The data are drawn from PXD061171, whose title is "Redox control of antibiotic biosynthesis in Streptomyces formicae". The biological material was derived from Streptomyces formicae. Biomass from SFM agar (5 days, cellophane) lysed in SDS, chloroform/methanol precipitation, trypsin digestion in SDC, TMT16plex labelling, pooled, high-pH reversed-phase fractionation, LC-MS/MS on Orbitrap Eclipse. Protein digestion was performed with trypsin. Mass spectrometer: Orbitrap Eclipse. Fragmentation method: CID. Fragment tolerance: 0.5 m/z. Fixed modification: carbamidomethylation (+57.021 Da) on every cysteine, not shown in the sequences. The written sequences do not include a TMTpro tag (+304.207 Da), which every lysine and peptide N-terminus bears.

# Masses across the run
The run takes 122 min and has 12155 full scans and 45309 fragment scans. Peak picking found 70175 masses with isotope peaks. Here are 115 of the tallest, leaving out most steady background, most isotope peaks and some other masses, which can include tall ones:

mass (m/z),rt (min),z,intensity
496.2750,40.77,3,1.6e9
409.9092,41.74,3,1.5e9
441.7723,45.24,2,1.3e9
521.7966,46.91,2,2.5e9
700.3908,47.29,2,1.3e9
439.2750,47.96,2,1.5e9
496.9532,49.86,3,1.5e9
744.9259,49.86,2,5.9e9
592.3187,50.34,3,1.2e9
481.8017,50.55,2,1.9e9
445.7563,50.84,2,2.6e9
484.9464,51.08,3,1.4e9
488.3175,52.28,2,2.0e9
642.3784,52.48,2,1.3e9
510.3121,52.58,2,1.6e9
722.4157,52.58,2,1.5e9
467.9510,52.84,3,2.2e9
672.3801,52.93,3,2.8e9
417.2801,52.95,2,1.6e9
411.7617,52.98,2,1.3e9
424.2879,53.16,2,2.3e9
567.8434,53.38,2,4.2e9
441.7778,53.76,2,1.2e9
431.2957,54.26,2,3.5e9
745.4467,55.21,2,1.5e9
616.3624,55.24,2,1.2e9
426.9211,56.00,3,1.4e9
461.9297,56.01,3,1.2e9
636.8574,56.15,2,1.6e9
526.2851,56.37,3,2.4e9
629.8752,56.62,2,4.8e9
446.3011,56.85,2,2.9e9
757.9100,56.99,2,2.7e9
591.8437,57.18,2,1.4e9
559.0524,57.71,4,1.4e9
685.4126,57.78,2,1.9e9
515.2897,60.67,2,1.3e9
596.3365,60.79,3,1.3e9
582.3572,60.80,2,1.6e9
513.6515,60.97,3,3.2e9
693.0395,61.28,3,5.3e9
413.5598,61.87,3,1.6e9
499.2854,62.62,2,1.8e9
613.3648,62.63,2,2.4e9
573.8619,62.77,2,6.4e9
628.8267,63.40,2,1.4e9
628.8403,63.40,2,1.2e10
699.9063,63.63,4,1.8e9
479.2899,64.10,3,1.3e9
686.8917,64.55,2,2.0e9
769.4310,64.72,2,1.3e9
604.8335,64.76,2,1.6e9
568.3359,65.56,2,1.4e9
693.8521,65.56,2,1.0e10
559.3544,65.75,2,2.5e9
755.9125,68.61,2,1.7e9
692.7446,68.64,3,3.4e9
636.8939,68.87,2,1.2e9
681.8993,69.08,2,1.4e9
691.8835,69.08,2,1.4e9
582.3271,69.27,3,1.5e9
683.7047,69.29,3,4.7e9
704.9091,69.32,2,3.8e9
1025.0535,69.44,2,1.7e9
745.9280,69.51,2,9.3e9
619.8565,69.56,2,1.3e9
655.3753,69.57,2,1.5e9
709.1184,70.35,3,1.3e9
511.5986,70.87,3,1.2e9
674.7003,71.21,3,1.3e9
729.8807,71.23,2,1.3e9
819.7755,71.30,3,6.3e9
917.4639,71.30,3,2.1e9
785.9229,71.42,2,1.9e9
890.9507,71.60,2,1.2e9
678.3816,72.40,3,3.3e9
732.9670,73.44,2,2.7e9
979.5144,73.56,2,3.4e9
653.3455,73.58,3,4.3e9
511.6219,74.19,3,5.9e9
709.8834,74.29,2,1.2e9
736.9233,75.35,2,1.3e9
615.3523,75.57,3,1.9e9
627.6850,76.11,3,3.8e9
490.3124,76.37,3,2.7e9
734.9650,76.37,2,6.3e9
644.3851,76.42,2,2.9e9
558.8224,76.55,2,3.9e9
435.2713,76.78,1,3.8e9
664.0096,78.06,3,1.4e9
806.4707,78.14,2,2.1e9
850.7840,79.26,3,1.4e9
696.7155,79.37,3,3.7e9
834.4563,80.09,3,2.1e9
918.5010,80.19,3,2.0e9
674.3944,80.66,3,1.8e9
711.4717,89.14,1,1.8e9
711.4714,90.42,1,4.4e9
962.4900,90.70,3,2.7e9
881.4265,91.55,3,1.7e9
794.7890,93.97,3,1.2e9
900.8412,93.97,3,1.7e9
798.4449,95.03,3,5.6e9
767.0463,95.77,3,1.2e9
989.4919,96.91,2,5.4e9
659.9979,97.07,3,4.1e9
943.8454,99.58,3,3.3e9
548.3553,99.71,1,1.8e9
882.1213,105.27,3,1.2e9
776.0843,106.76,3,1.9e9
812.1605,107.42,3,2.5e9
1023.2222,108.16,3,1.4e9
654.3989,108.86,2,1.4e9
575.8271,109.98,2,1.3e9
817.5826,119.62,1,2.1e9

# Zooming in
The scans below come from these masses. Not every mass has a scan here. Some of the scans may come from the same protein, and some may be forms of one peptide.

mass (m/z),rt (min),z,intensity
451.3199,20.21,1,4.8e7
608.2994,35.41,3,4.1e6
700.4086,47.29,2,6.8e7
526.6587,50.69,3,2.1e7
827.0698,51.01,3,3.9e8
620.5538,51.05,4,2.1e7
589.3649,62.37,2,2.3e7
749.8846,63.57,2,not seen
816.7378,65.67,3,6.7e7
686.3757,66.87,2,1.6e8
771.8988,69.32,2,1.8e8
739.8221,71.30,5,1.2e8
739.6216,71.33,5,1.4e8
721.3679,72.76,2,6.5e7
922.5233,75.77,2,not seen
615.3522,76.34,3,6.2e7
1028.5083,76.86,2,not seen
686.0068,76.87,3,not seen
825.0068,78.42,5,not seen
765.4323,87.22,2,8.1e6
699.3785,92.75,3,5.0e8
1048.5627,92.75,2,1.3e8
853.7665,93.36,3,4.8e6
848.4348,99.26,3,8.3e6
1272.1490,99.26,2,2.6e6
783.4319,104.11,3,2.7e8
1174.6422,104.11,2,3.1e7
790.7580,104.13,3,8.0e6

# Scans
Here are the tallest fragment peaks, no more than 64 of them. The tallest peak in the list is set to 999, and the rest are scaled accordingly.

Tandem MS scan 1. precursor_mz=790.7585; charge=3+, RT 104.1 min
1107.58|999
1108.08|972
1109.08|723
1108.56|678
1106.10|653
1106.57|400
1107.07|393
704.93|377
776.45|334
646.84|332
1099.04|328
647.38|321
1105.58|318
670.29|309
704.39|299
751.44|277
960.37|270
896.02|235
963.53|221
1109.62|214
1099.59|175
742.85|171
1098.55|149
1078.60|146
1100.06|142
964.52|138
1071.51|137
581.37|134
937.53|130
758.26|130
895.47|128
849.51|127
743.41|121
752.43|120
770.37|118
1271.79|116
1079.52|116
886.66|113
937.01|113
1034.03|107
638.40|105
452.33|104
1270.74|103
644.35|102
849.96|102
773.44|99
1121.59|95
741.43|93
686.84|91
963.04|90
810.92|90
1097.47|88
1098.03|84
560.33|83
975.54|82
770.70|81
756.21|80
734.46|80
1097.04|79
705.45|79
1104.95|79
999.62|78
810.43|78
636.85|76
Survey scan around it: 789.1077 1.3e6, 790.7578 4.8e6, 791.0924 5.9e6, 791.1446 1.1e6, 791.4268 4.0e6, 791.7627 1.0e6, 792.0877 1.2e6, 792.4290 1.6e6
Top hit: FEGIPDDATVLVNILGTNR, carrying a sodium ion in place of a proton (+21.982 Da) at an undetermined site
Conf.: weak
Peak labels: b1+ 452.33 | y5+ 560.33 | b2+ 581.37 | b9++ 636.85 | b3+ 638.40 | y13++ 704.39 | b11++ 742.85 | b4+ 751.44 | b4+ isotope 752.43 | y7-NH3+ 770.37 | y15++ 810.92 | b13++ 849.51 | y8+ or y17-H2O++ 886.66 | y17++ 895.47 | y18++ 960.37 | b6+ 963.53 | b6+ isotope 964.52 | y9+ 999.62 | b18++ 1099.04 | y12+ 1270.74

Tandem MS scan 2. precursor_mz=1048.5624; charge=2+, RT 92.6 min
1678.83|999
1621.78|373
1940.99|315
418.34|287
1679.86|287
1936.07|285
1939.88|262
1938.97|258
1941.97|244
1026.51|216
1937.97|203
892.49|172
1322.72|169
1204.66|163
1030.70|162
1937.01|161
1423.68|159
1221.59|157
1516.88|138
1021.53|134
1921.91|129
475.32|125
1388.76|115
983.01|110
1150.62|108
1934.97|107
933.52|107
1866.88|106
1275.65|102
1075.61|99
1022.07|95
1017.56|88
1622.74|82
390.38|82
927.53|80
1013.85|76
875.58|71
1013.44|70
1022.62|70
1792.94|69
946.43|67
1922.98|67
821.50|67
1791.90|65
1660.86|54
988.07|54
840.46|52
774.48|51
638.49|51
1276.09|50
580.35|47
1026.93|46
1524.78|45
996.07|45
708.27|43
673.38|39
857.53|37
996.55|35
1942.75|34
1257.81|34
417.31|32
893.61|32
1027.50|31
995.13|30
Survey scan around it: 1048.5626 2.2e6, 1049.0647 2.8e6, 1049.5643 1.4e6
Top hit: LGPTTTAEEALQYIER
Conf.: very strong
Peak labels: a1+ 390.38 | y3+ 417.31 | b1+ 418.34 | b2+ 475.32 | y4+ 580.35 | b4+ 673.38 | y5+ 708.27 | b5+ 774.48 | y6+ 821.50 | b6-H2O+ 857.53 | b6+ 875.58 | y7+ 892.49 | y7+ isotope 893.61 | b7+ 946.43 | y8+ 1021.53 | b8+ 1075.61 | y9+ 1150.62 | b9+ 1204.66 | y10+ 1221.59 | b10-H2O+ 1257.81 | b10+ 1275.65 | y11+ 1322.72 | b11+ 1388.76 | y12+ 1423.68 | b12+ 1516.88 | y13+ 1524.78 | y14+ 1621.78 | y14+ isotope 1622.74 | y15-H2O+ 1660.86 | y15+ 1678.83 | b14+ 1792.94 | b15+ 1921.91 | b15+ isotope 1922.98

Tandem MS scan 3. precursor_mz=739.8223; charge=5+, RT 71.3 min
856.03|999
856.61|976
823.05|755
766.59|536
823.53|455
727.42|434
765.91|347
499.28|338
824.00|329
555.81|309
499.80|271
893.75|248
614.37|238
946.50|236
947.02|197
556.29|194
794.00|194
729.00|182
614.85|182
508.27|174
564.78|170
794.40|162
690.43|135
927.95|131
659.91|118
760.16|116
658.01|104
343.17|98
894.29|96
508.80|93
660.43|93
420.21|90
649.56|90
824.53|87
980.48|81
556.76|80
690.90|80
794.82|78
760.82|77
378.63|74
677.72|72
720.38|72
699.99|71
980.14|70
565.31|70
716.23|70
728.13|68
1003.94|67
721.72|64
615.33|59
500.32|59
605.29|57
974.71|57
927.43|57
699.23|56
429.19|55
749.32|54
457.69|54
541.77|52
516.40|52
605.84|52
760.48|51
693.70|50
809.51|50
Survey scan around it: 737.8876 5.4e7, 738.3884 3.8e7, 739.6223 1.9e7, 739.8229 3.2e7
Top hit: HAGDATGTIVSTVTKDPDAAKPYVPLR via the M+2 peak
Conf.: very strong
Peak labels: b4++ 343.17 | b8++ 508.27 | b9++ 564.78 | b10++ 614.37 | b11++ 658.01 | y9++ 659.91 | y14+++ or y6-NH3+ 727.42 | y11++ 765.91 | y16+++ 794.00 | y17+++ 823.05 | y12++ 823.53 | y18+++ 856.03 | y19+++ 893.75 | y21+++ 946.50

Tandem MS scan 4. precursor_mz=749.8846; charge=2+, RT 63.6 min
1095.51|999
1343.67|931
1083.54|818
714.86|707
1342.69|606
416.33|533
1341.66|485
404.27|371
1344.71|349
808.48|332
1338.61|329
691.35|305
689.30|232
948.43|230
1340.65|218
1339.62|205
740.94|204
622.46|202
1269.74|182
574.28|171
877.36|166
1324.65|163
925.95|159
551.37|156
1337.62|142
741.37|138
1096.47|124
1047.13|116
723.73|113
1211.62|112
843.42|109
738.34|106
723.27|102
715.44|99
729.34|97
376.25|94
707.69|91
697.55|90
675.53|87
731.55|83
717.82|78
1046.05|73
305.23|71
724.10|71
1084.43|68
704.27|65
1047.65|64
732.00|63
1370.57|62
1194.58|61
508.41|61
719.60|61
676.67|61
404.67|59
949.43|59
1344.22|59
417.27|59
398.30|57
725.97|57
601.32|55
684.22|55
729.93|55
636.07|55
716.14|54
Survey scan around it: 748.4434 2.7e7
Top hit: VFAGECDQLR
Conf.: very strong
Peak labels: a1+ 376.25 | y3-H2O+ 398.30 | b1+ 404.27 | y3+ 416.33 | y3+ isotope 417.27 | b2+ 551.37 | b3+ 622.46 | y5+ 691.35 | prec-H2O++ 740.94 | b5+ 808.48 | y7+ 877.36 | y8+ 948.43 | y8+ isotope 949.43 | b7+ 1083.54 | b7+ isotope 1084.43 | y9+ 1095.51 | y9+ isotope 1096.47 | b8-NH3+ 1194.58 | b8+ 1211.62 | b9+ 1324.65

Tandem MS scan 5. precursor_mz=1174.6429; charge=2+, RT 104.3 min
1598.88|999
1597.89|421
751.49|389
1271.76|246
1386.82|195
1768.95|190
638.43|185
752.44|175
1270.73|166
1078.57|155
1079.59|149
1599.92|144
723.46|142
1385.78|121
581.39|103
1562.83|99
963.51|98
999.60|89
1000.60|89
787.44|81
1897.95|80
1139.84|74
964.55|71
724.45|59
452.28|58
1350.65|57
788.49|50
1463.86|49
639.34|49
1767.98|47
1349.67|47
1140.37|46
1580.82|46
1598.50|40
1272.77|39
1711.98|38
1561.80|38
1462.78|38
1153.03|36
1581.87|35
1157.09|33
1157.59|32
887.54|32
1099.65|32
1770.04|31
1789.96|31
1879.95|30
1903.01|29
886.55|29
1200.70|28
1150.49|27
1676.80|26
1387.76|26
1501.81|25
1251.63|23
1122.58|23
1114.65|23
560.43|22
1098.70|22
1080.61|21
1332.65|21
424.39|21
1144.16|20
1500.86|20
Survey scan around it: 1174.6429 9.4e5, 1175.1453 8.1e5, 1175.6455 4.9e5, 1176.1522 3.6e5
Top hit: FEGIPDDATVLVNILGTNR
Conf.: very strong
Peak labels: a1+ 424.39 | b1+ 452.28 | y5+ 560.43 | b2+ 581.39 | b3+ 638.43 | b3+ isotope 639.34 | a4+ 723.46 | b4+ 751.49 | b4+ isotope 752.44 | y7+ 787.44 | y7+ isotope 788.49 | y8+ 886.55 | b6+ 963.51 | b6+ isotope 964.55 | y9+ 999.60 | b7+ 1078.57 | y10+ 1098.70 | y12+ 1270.73 | b10-NH3+ 1332.65 | b10+ 1349.67 | y13+ 1385.78 | b11+ 1462.78 | y14+ 1500.86 | b12+ 1561.80 | y15-NH3+ 1580.82 | y15-NH3+ isotope 1581.87 | y15+ 1597.89 | y17+ 1767.98 | y18-NH3+ 1879.95

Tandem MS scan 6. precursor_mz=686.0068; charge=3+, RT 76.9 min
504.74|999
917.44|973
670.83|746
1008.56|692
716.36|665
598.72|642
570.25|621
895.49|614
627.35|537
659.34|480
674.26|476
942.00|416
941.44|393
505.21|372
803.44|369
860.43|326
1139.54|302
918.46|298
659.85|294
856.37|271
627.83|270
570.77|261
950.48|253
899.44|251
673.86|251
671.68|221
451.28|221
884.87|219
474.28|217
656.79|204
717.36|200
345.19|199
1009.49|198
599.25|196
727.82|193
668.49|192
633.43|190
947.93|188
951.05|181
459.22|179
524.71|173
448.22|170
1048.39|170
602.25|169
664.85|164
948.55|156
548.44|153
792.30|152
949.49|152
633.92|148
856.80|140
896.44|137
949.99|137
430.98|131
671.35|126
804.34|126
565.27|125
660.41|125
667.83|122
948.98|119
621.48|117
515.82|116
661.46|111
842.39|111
Top hit: NVDFDLMGGSGGQEGIR
Conf.: very strong
Peak labels: y3+ 345.19 | y9++ 430.98 | y10++ 459.22 | y4+ 474.28 | y11++ 524.71 | b8++ 598.72 | y5+ 602.25 | b9++ 627.35 | b3+ 633.43 | y6+ 659.34 | b10++ 670.83 | y7+ 716.36 | y7+ isotope 717.36 | b12++ 727.82 | y8+ 803.44 | y8+ isotope 804.34 | b14++ 856.37 | y9+ 860.43 | b15++ 884.87 | b5+ 895.49 | b5+ isotope 896.44 | y10+ 917.44 | y10+ isotope 918.46 | b16++ 941.44 | b6+ 1008.56 | b6+ isotope 1009.49 | y11+ 1048.39 | b7+ 1139.54

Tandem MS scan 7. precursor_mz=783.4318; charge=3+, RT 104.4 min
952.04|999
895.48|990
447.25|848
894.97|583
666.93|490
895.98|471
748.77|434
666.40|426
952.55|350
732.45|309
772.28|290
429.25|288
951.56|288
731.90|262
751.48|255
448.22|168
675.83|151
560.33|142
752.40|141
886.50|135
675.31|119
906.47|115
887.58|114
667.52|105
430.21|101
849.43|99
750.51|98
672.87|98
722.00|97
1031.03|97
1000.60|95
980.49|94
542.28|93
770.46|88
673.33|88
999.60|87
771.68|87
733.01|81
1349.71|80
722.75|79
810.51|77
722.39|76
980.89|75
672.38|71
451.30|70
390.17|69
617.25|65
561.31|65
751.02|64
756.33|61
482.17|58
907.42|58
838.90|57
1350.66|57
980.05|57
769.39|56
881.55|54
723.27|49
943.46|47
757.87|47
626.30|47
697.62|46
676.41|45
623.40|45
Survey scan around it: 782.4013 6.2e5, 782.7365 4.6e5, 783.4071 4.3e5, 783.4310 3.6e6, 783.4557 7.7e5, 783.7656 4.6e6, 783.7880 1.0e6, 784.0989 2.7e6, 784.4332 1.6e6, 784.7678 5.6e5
Same neutral mass as scan 5, in a different charge state and at about the same time. Recurring here: that scan's b4+, b10+, y5+, y8+ and y9+.
Top hit: FEGIPDDATVLVNILGTNR
Conf.: strong
Peak labels: y3+ 390.17 | y4-H2O+ 429.25 | y4-H2O+ isotope 430.21 | y4+ 447.25 | y4+ isotope 448.22 | y5-H2O+ 542.28 | y5+ 560.33 | y5+ isotope 561.31 | b10-H2O++ 666.40 | y6+ 673.33 | b10++ 675.83 | b11++ 731.90 | y14++ 751.02 | b4+ 751.48 | b4+ isotope 752.40 | y7-H2O+ 769.39 | y7-NH3+ 770.46 | y8+ 886.50 | b14++ 895.48 | b15++ 951.56 | b16++ 980.49 | y9+ 999.60 | b17++ 1031.03 | b10+ 1349.71 | b10+ isotope 1350.66

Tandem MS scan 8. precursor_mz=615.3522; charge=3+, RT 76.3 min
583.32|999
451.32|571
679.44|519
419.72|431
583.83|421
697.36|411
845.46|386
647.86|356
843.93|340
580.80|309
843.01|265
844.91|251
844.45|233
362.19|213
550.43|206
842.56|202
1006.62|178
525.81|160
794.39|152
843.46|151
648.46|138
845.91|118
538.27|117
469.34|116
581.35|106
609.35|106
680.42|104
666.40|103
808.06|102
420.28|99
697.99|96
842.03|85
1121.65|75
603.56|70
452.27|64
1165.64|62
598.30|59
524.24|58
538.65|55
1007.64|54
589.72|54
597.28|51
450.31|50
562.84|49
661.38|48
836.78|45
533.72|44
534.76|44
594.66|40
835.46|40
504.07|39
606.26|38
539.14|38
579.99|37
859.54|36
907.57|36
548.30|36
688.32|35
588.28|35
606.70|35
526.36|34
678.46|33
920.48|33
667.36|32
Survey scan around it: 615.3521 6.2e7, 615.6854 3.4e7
Top hit: RFDDVLDEVK
Conf.: strong
Alternative assignments: RFDDVIDEVK - very weak
Peak labels, taking the likeliest candidate: b3++ 362.19 | b4++ 419.72 | y1+ 451.32 | y1+ isotope 452.27 | b5++ 469.34 | b6++ 525.81 | y2+ 550.43 | b7++ 583.32 | prec-H2O+++ 609.35 | b8++ 647.86 | y3-H2O+ 661.38 | y3+ 679.44 | y3+ isotope 680.42 | b9++ 697.36 | y4+ 794.39 | y5+ 907.57 | b5-NH3+ 920.48 | y6+ 1006.62 | y6+ isotope 1007.64 | y7+ 1121.65 | b7+ 1165.64

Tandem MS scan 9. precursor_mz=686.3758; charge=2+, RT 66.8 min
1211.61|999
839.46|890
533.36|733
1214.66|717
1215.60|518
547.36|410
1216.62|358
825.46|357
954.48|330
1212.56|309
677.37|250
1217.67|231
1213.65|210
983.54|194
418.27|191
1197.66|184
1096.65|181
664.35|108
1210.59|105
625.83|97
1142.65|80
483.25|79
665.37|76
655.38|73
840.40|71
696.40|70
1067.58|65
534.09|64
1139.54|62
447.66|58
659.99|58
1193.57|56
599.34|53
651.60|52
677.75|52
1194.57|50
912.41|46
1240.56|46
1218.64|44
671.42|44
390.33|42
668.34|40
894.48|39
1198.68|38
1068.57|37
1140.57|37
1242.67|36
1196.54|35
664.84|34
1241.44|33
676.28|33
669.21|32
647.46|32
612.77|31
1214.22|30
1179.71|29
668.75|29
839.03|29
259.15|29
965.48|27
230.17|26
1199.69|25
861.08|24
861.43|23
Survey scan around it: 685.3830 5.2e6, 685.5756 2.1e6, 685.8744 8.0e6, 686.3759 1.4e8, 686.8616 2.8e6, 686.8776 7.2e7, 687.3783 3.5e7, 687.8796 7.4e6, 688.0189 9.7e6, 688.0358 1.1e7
Top hit: LDYESALTR
Conf.: very strong
Peak labels: y2-NH3+ 259.15 | a1+ 390.33 | b1+ 418.27 | b2+ 533.36 | y5+ 547.36 | a3+ 668.34 | prec-H2O++ 677.37 | b3+ 696.40 | b4+ 825.46 | y7+ 839.46 | y7+ isotope 840.40 | b5-H2O+ 894.48 | b5+ 912.41 | y8+ 954.48 | b6-H2O+ 965.48 | b6+ 983.54 | b7+ 1096.65 | b8-H2O+ 1179.71 | b8+ 1197.66 | b8+ isotope 1198.68

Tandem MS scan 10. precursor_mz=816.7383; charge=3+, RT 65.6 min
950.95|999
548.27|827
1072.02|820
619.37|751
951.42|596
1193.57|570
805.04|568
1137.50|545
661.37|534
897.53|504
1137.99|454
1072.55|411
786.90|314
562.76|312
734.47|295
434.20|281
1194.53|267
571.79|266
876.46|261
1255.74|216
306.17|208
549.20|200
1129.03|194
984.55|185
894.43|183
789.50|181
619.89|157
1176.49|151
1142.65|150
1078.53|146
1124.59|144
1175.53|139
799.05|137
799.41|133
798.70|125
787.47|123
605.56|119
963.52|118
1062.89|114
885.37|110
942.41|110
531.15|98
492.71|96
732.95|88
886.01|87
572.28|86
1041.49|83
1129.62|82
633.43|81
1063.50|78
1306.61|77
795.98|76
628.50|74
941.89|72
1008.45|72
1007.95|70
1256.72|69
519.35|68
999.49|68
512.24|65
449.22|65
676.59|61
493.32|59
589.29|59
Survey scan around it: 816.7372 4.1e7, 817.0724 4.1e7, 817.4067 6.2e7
Top hit: TINTYSGTIDDSSQLNQMR
Conf.: very strong
Peak labels: y2+ 306.17 | y3+ 434.20 | b2+ 519.35 | y4+ 548.27 | y4+ isotope 549.20 | b8++ 571.79 | b9-H2O++ 619.37 | b9++ 628.50 | b3+ 633.43 | y5+ 661.37 | y13++ 732.95 | b4+ 734.47 | b12++ 786.90 | y6+ 789.50 | y7+ 876.46 | b14++ 894.43 | b5+ 897.53 | b15++ 950.95 | y8+ 963.52 | b6+ 984.55 | b16++ 1007.95 | b7+ 1041.49 | b17++ 1072.02 | y9+ 1078.53 | b8-H2O+ 1124.59 | b18++ 1137.50 | b8+ 1142.65 | y10-H2O+ 1175.53 | y10-NH3+ 1176.49 | y10+ 1193.57 | y10+ isotope 1194.53 | b9+ 1255.74 | b9+ isotope 1256.72 | y11+ 1306.61

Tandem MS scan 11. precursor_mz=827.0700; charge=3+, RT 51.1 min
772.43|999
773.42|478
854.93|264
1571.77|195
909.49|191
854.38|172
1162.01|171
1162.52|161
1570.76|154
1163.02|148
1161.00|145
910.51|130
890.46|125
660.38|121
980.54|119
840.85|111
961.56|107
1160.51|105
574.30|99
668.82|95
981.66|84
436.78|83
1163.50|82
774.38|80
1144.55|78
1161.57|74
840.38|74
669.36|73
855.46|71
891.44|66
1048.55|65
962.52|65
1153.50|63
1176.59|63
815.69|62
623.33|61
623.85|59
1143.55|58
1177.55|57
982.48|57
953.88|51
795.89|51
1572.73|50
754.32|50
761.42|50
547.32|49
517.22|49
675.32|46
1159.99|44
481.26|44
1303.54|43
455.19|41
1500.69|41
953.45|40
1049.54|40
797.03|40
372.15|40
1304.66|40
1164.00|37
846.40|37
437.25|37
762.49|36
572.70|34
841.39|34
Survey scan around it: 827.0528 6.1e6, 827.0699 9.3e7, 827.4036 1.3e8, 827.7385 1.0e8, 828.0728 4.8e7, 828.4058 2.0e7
Top hit: NQLTEASQCYAHPTGPGSTR
Conf.: very strong
Peak labels: y5+ 517.22 | b2+ 547.32 | y6+ 574.30 | b3+ 660.38 | b9++ 668.82 | y7+ 675.32 | y8-H2O+ 754.32 | b4+ 761.42 | y8+ 772.43 | y8+ isotope 773.42 | b12++ 854.38 | b5+ 890.46 | y9+ 909.49 | b14++ 953.45 | b6+ 961.56 | y10+ 980.54 | y10+ isotope 981.66 | b7+ 1048.55 | b7+ isotope 1049.54 | y11+ 1143.55 | b8+ 1176.59 | b8+ isotope 1177.55 | y12+ 1303.54 | y12+ isotope 1304.66 | y14-H2O+ 1500.69 | b11+ 1570.76 | y15-H2O+ 1571.77

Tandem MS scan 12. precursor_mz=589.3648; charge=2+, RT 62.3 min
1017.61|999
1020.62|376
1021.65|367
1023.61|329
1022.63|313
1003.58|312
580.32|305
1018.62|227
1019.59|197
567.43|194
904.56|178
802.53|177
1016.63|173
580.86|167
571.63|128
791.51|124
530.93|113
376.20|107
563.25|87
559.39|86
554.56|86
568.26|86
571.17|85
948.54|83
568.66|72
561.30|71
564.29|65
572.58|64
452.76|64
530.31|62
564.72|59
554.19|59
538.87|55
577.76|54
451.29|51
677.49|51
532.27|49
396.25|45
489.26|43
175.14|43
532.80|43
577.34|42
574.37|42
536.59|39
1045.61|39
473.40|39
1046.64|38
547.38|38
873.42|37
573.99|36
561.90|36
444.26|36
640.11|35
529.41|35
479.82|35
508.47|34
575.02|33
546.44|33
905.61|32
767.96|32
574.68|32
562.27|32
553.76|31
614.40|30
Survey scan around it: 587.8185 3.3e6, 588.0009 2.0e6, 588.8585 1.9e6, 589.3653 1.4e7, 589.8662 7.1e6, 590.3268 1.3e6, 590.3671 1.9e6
Top hit: ASTLNLVR
Conf.: very strong
Peak labels: y1+ 175.14 | b1+ 376.20 | b3-H2O+ 546.44 | prec-H2O++ 580.32 | y5+ 614.40 | b4+ 677.49 | b5+ 791.51 | y7+ 802.53 | b6+ 904.56 | b6+ isotope 905.61 | b7+ 1003.58

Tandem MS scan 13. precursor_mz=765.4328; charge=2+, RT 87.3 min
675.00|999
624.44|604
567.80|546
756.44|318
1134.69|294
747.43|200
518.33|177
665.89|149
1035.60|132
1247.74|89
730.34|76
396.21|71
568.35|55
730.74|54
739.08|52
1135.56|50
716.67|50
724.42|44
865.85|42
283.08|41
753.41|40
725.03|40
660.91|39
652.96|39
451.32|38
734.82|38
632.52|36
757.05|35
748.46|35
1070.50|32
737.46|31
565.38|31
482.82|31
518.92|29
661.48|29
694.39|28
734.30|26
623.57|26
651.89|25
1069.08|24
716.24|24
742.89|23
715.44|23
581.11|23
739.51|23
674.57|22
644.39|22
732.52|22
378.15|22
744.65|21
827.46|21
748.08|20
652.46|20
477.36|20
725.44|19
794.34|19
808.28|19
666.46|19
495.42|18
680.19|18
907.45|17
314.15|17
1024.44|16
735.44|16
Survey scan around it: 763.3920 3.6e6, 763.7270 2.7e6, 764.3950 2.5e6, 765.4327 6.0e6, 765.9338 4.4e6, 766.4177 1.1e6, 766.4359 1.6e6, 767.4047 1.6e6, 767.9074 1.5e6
Top hit: TLLQM(ox)GAVLTY
Conf.: very strong
Peak labels: y2+ 283.08 | y3+ 396.21 | b3+ 632.52 | a4+ 732.52 | prec-H2O++ 756.44 | b5+ 907.45 | b7+ 1035.60 | b8+ 1134.69 | b8+ isotope 1135.56 | b9+ 1247.74

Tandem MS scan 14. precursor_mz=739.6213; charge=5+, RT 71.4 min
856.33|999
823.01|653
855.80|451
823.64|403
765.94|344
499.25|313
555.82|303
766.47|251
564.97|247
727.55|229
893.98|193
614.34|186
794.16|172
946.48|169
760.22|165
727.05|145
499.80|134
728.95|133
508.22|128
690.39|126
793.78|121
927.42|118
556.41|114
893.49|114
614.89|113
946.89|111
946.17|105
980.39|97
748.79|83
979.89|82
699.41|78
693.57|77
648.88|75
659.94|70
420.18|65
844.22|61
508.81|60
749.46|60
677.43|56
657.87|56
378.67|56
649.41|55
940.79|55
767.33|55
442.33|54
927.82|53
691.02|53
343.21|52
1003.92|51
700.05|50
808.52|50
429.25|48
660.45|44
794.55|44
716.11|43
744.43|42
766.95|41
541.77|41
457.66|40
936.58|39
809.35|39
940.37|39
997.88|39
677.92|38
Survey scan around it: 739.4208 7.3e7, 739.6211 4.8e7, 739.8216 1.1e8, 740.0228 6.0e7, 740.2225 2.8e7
Top hit: HAGDATGTIVSTVTKDPDAAKPYVPLR via the M+1 peak
Conf.: very strong
Peak labels: b1+ 442.33 | b8++ 508.22 | b9++ 564.97 | b10++ 614.34 | y6-NH3+ or y14+++ 727.55 | y6+ 744.43 | y15+++ 760.22 | y11++ 765.94 | y16+++ 794.16 | b14++ 808.52 | y17+++ 823.01 | y12++ 823.64 | y18+++ 856.33 | y20+++ 927.42 | y21+++ 946.48

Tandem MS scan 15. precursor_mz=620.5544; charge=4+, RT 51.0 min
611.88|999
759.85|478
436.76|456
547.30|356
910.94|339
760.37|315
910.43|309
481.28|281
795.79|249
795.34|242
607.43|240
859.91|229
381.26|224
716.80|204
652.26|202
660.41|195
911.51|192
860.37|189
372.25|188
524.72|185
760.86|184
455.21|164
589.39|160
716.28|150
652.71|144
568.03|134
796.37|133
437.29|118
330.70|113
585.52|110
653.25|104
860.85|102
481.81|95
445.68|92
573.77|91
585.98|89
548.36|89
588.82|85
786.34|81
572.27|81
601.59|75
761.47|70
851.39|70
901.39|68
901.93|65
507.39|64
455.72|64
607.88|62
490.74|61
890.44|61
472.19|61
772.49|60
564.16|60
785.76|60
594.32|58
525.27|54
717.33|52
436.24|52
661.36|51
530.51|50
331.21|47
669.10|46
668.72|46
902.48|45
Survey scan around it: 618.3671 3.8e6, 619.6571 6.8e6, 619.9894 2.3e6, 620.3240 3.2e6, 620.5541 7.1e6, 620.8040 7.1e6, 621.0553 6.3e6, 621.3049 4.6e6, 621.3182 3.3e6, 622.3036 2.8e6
The same neutral mass as scan 11, in a different charge state and at about the same time. Shared peaks include scan 11's b2+, b3+, b5+ and y8+.
Top hit: NQLTEASQCYAHPTGPGSTR
Conf.: very strong
Peak labels: y10++ 490.74 | b2+ 547.30 | b2+ isotope 548.36 | y11++ 572.27 | y16+++ 573.77 | y17+++ 607.43 | y12++ 652.26 | b3+ 660.41 | b3+ isotope 661.36 | y13++ 716.80 | y14++ 759.85 | y8+ 772.49 | b11++ or y15-H2O++ 786.34 | y15++ 795.79 | y16++ 859.91 | b5+ 890.44 | y17++ 910.43

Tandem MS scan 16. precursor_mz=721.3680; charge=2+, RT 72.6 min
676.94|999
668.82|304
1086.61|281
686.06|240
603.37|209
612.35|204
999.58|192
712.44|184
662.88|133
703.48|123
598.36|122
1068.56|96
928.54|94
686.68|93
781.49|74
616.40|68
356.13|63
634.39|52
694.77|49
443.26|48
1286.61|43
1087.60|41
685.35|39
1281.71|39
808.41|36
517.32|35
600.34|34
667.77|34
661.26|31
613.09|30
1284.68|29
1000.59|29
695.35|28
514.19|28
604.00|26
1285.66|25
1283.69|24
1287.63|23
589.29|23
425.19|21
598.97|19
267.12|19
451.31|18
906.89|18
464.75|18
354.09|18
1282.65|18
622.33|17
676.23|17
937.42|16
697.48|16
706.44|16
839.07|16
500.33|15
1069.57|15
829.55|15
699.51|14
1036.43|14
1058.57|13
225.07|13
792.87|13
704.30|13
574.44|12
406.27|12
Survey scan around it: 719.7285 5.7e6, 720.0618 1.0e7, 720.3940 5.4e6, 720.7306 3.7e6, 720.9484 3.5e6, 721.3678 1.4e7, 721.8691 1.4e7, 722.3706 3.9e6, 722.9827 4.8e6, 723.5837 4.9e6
Top hit: TVEFFASHEA
Conf.: very strong
Peak labels: y3+ 356.13 | y4-H2O+ 425.19 | y4+ 443.26 | y5+ 514.19 | b8-H2O++ 603.37 | b8++ 612.35 | b3-H2O+ 616.40 | b3+ 634.39 | y6+ 661.26 | b9++ 676.94 | prec-H2O++ 712.44 | b4+ 781.49 | y7+ 808.41 | b5+ 928.54 | b6+ 999.58 | b6+ isotope 1000.59 | b7-H2O+ 1068.56 | b7-H2O+ isotope 1069.57 | b7+ 1086.61 | b7+ isotope 1087.60

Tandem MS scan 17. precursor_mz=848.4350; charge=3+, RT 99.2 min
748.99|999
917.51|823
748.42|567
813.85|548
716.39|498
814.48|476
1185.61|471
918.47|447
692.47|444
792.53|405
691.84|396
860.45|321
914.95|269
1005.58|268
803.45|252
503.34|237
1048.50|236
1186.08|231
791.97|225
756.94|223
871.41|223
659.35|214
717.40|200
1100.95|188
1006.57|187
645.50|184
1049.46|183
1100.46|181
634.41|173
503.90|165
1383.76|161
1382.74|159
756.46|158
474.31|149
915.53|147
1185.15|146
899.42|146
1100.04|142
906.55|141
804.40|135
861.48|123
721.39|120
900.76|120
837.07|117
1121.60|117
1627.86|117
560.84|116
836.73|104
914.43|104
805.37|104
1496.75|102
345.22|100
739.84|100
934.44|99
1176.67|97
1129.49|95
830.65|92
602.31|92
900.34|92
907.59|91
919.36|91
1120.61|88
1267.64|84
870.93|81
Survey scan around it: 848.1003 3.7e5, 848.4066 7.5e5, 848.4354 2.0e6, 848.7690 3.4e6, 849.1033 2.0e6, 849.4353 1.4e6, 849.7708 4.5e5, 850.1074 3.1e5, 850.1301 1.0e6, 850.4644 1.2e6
Against scan 6, this peptide measures about 487.28 Da heavier. Recurring here: that scan's y4+, y5+, y6+, y7+, y8+, y9+, y10+ and y11+. Shifted by that mass, divided by the ion's charge: that scan's b3+ to 1120.61 (b7+ here), b5+ to 1382.74 (b9+ here), b9++ to 870.93 (b13++ here), b10++ to 914.95 (b14++ here), b14++ to 1100.04 (b18++ here).
Top hit: IQVFNVDFDLMGGSGGQEGIR
Conf.: very strong
Peak labels: y3+ 345.22 | y4+ 474.31 | y5+ 602.31 | b3+ 645.50 | y6+ 659.35 | b9++ 691.84 | y7+ 716.39 | y7+ isotope 717.40 | b10++ 748.42 | b4+ 792.53 | y8+ 803.45 | y8+ isotope 804.40 | b11++ 813.85 | y9+ 860.45 | y9+ isotope 861.48 | b13++ 870.93 | y10-H2O+ 899.42 | y10-H2O+ isotope 900.34 | b5+ 906.55 | b5+ isotope 907.59 | b14++ 914.95 | y10+ 917.51 | y10+ isotope 918.47 | b6+ 1005.58 | b6+ isotope 1006.57 | y11+ 1048.50 | y11+ isotope 1049.46 | b18++ 1100.04 | b7+ 1120.61 | b20++ 1185.15 | b8+ 1267.64 | b9+ 1382.74 | b9+ isotope 1383.76

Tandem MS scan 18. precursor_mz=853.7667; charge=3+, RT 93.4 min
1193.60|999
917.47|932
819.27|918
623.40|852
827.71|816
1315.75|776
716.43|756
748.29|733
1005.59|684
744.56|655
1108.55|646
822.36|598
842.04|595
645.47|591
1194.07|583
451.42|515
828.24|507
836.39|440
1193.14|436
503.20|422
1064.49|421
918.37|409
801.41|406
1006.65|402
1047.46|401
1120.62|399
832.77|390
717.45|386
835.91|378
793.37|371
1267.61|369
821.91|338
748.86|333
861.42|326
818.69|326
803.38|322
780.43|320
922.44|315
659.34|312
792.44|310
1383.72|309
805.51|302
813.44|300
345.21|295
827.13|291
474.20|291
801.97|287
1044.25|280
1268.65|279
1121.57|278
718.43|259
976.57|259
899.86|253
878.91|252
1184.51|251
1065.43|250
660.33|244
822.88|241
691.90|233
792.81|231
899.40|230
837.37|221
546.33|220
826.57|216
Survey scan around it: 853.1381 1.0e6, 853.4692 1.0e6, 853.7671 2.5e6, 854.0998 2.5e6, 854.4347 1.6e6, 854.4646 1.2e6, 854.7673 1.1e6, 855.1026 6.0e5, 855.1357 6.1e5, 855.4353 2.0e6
Compared with scan 17, the neutral mass is about 16.00 Da heavier. Shared peaks include that scan's b9++, b10++, y3+, y4+, y6+, y7+, y8+ and y10+. Moved by the same mass, divided by the ion's charge: that scan's b13++ to 878.91, b20++ to 1193.14, y11+ to 1064.49.
Top hit: IQVFNVDFDLM(ox)GGSGGQEGIR
Conf.: very strong
Peak labels: y3+ 345.21 | y4+ 474.20 | b2+ 546.33 | b3+ 645.47 | y6+ 659.34 | b9++ 691.90 | y7+ 716.43 | y7+ isotope 717.45 | b10++ 748.29 | b4+ 792.44 | y8+ 803.38 | b11++ 822.36 | y16++ 827.71 | b13++ 878.91 | y10+ 917.47 | y10+ isotope 918.37 | b14++ 922.44 | b6+ 1005.59 | b6+ isotope 1006.65 | y11+ 1064.49 | y11+ isotope 1065.43 | b7+ 1120.62 | b7+ isotope 1121.57 | b20++ 1193.14

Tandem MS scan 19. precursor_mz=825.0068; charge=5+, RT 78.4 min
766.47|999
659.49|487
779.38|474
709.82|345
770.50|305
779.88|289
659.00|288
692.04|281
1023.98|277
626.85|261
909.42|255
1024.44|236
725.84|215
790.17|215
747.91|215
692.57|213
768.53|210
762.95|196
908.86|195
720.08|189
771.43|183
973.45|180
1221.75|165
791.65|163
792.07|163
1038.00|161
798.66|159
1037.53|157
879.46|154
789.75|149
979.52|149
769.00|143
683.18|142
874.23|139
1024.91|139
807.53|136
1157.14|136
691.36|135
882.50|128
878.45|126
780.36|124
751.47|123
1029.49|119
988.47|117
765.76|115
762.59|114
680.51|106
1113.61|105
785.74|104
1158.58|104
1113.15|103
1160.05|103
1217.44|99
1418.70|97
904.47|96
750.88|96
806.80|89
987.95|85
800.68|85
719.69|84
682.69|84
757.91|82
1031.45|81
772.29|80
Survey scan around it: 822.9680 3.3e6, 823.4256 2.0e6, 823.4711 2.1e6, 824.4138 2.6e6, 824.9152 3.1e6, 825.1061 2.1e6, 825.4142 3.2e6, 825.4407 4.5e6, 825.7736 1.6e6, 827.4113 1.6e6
Top hit: ALGTHPGGIHVELTGDDVTECVGGGDEIFVDDLHQR via the M+1 peak
Conf.: moderate
Peak labels: b5-H2O+ 766.47 | y14++ 779.38 | y7+ 882.50 | y18++ 1023.98 | y8+ 1029.49 | b18++ 1037.53

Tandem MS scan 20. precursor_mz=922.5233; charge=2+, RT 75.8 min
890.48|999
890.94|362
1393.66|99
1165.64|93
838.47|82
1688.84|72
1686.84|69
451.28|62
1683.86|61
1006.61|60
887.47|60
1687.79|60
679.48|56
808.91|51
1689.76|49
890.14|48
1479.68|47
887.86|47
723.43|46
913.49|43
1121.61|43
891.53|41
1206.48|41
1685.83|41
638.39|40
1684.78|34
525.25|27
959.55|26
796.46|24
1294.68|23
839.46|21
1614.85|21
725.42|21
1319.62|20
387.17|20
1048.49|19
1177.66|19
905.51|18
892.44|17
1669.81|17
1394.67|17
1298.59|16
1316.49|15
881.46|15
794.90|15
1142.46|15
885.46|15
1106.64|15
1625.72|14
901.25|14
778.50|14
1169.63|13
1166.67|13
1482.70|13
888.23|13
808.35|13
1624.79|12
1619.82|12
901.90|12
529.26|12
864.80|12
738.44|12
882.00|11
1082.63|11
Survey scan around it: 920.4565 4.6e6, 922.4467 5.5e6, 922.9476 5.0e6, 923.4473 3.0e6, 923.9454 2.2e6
Same neutral mass as scan 8, at another charge. Recurring here: scan 8's b7+, y1+, y3+, y6+ and y7+.
Top hit: RFDDVLDEVK
Conf.: strong
Alternative assignments: RFDDVIDEVK - very weak
Peak labels, taking the likeliest candidate: y1+ 451.28 | y3+ 679.48 | b3+ 723.43 | b4+ 838.47 | b4+ isotope 839.46 | y5-NH3+ 890.48 | prec-H2O++ 913.49 | y6+ 1006.61 | y7+ 1121.61 | b7+ 1165.64 | b7+ isotope 1166.67 | b8+ 1294.68 | b9+ 1393.66 | b9+ isotope 1394.67

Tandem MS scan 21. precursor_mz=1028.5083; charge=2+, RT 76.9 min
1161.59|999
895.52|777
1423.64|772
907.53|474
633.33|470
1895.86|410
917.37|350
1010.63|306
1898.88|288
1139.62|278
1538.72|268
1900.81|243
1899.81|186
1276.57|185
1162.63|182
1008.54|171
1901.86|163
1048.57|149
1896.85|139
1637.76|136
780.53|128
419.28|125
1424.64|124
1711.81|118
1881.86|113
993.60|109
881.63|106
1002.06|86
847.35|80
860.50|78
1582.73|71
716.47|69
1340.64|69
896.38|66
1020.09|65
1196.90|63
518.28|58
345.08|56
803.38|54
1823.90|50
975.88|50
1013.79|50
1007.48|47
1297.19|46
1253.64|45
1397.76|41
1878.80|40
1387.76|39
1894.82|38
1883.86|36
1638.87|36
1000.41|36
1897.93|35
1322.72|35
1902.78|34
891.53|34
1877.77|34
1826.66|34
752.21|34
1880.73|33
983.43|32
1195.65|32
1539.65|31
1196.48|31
Same neutral mass as scan 6, in a different charge state and at about the same time. Recurring here: scan 6's b5+, b6+, b7+, y7+, y8+, y9+, y10+ and y11+.
Top hit: NVDFDLMGGSGGQEGIR
Conf.: very strong
Peak labels: b1+ 419.28 | b2+ 518.28 | b3+ 633.33 | y7+ 716.47 | b4+ 780.53 | y8+ 803.38 | y9+ 860.50 | b5+ 895.52 | b5+ isotope 896.38 | y10+ 917.37 | b6+ 1008.54 | y11+ 1048.57 | b7+ 1139.62 | y12+ 1161.59 | y12+ isotope 1162.63 | b9+ 1253.64 | y13+ 1276.57 | b10-H2O+ 1322.72 | b10+ 1340.64 | b11+ 1397.76 | y14+ 1423.64 | y14+ isotope 1424.64 | y15+ 1538.72 | y15+ isotope 1539.65 | b13+ 1582.73 | y16+ 1637.76 | y16+ isotope 1638.87 | b14+ 1711.81 | b16+ 1881.86

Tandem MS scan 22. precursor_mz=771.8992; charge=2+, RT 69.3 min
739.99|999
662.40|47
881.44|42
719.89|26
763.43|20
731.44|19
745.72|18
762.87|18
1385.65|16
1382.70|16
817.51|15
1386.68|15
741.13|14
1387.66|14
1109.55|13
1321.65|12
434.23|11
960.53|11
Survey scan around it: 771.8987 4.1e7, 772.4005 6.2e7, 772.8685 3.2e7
Top hit: EIDNALNFM(ox)R
Conf.: strong
Peak labels: b1+ 434.23 | b3+ 662.40 | y7+ 881.44 | b6+ 960.53

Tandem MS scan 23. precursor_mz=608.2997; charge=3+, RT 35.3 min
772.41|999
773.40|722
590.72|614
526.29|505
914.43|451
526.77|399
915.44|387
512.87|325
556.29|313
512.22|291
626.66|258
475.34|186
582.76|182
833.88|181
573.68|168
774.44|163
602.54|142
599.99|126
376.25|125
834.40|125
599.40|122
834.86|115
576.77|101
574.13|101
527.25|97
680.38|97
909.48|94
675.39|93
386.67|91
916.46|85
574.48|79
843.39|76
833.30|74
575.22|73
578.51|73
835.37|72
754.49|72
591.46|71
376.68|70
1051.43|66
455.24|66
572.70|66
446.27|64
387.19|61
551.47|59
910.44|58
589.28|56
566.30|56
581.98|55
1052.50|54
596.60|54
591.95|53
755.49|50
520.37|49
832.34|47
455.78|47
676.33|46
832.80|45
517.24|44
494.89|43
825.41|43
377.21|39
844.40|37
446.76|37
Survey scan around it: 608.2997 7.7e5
Against scan 11, this peptide measures about 656.31 Da lighter. Recurring here: scan 11's y5+, y6+, y7+, y8+ and y9+. Moved by the same mass, divided by the ion's charge: scan 11's b8+ to 520.37 (b2+ here), b11+ to 914.43 (b5+ here), b12++ to 526.29 (b6++ here).
Top hit: SQCYAHPTGPGSTR
Conf.: very strong
Peak labels: y8++ 386.67 | y9++ 455.24 | y5+ 517.24 | b2+ 520.37 | b6++ 526.29 | y6+ 574.13 | prec-H2O+++ 602.54 | y7+ 675.39 | y7+ isotope 676.33 | b3+ 680.38 | y8+ 772.41 | b4+ 843.39 | b4+ isotope 844.40 | y9+ 909.48 | y9+ isotope 910.44 | b5+ 914.43 | b6+ 1051.43 | b6+ isotope 1052.50

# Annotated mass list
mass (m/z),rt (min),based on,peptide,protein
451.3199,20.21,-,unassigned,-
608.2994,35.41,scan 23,SQCYAHPTGPGSTR,Choice-of-anchor A family protein (A0A291Q2F1)
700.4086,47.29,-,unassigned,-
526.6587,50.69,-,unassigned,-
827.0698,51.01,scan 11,NQLTEASQCYAHPTGPGSTR,Choice-of-anchor A family protein (A0A291Q2F1)
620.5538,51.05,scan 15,NQLTEASQCYAHPTGPGSTR,Choice-of-anchor A family protein (A0A291Q2F1)
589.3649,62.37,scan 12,ASTLNLVR,Phospho-2-dehydro-3-deoxyheptonate aldolase (A0A291Q6K7)
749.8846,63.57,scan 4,VFAGECDQLR,Phospho-2-dehydro-3-deoxyheptonate aldolase (A0A291Q6K7)
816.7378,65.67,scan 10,TINTYSGTIDDSSQLNQMR,Choice-of-anchor A family protein (A0A291Q2F1)
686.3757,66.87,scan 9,LDYESALTR,Phospho-2-dehydro-3-deoxyheptonate aldolase (A0A291Q6K7)
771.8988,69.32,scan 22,EIDNALNFM(ox)R,Phospho-2-dehydro-3-deoxyheptonate aldolase (A0A291Q6K7)
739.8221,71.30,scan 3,HAGDATGTIVSTVTKDPDAAKPYVPLR via the M+2 peak,Choice-of-anchor A family protein (A0A291Q2F1)
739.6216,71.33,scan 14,HAGDATGTIVSTVTKDPDAAKPYVPLR via the M+1 peak,Choice-of-anchor A family protein (A0A291Q2F1)
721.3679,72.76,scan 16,TVEFFASHEA,Phospho-2-dehydro-3-deoxyheptonate aldolase (A0A291Q6K7)
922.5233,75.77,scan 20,RFDDVLDEVK,Phospho-2-dehydro-3-deoxyheptonate aldolase (A0A291Q6K7)
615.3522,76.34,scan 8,RFDDVLDEVK,Phospho-2-dehydro-3-deoxyheptonate aldolase (A0A291Q6K7)
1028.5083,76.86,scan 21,NVDFDLMGGSGGQEGIR,Choice-of-anchor A family protein (A0A291Q2F1)
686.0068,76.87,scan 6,NVDFDLMGGSGGQEGIR,Choice-of-anchor A family protein (A0A291Q2F1)
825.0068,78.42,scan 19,ALGTHPGGIHVELTGDDVTECVGGGDEIFVDDLHQR via the M+1 peak (uncertain),"Phospho-2-dehydro-3-deoxyheptonate aldolase (A0A291Q6K7), if the peptide is right"
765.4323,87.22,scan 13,TLLQM(ox)GAVLTY,Phospho-2-dehydro-3-deoxyheptonate aldolase (A0A291Q6K7)
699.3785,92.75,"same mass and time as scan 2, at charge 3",LGPTTTAEEALQYIER,Phospho-2-dehydro-3-deoxyheptonate aldolase (A0A291Q6K7)
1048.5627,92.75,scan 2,LGPTTTAEEALQYIER,Phospho-2-dehydro-3-deoxyheptonate aldolase (A0A291Q6K7)
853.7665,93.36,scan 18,IQVFNVDFDLM(ox)GGSGGQEGIR,Choice-of-anchor A family protein (A0A291Q2F1)
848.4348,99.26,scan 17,IQVFNVDFDLMGGSGGQEGIR,Choice-of-anchor A family protein (A0A291Q2F1)
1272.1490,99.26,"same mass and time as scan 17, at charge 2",IQVFNVDFDLMGGSGGQEGIR,Choice-of-anchor A family protein (A0A291Q2F1)
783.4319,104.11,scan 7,FEGIPDDATVLVNILGTNR,Choice-of-anchor A family protein (A0A291Q2F1)
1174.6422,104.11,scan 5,FEGIPDDATVLVNILGTNR,Choice-of-anchor A family protein (A0A291Q2F1)
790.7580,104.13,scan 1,"FEGIPDDATVLVNILGTNR, carrying a sodium ion in place of a proton (+21.982 Da) at an undetermined site (only a guess)","Choice-of-anchor A family protein (A0A291Q2F1), if the peptide is right"

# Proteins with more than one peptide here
- Scans 2, 4, 8, 9, 12, 13, 16, 20 and 22: 8 peptides of Phospho-2-dehydro-3-deoxyheptonate aldolase (KY5_2099c, A0A291Q6K7). These scans cover residues 81-90, 127-137, 202-209, 245-254, 265-274, 277-285, 329-344 and 405-414 of its 485 residues. Scan 19 may belong here too.
- Scans 3, 5, 6, 7, 10, 11, 14, 15, 17, 18, 21 and 23: 7 peptides of Choice-of-anchor A family protein (KY5_0764, A0A291Q2F1). These scans cover residues 167-213 and 236-294 of its 828 residues. Scan 1 may belong here too.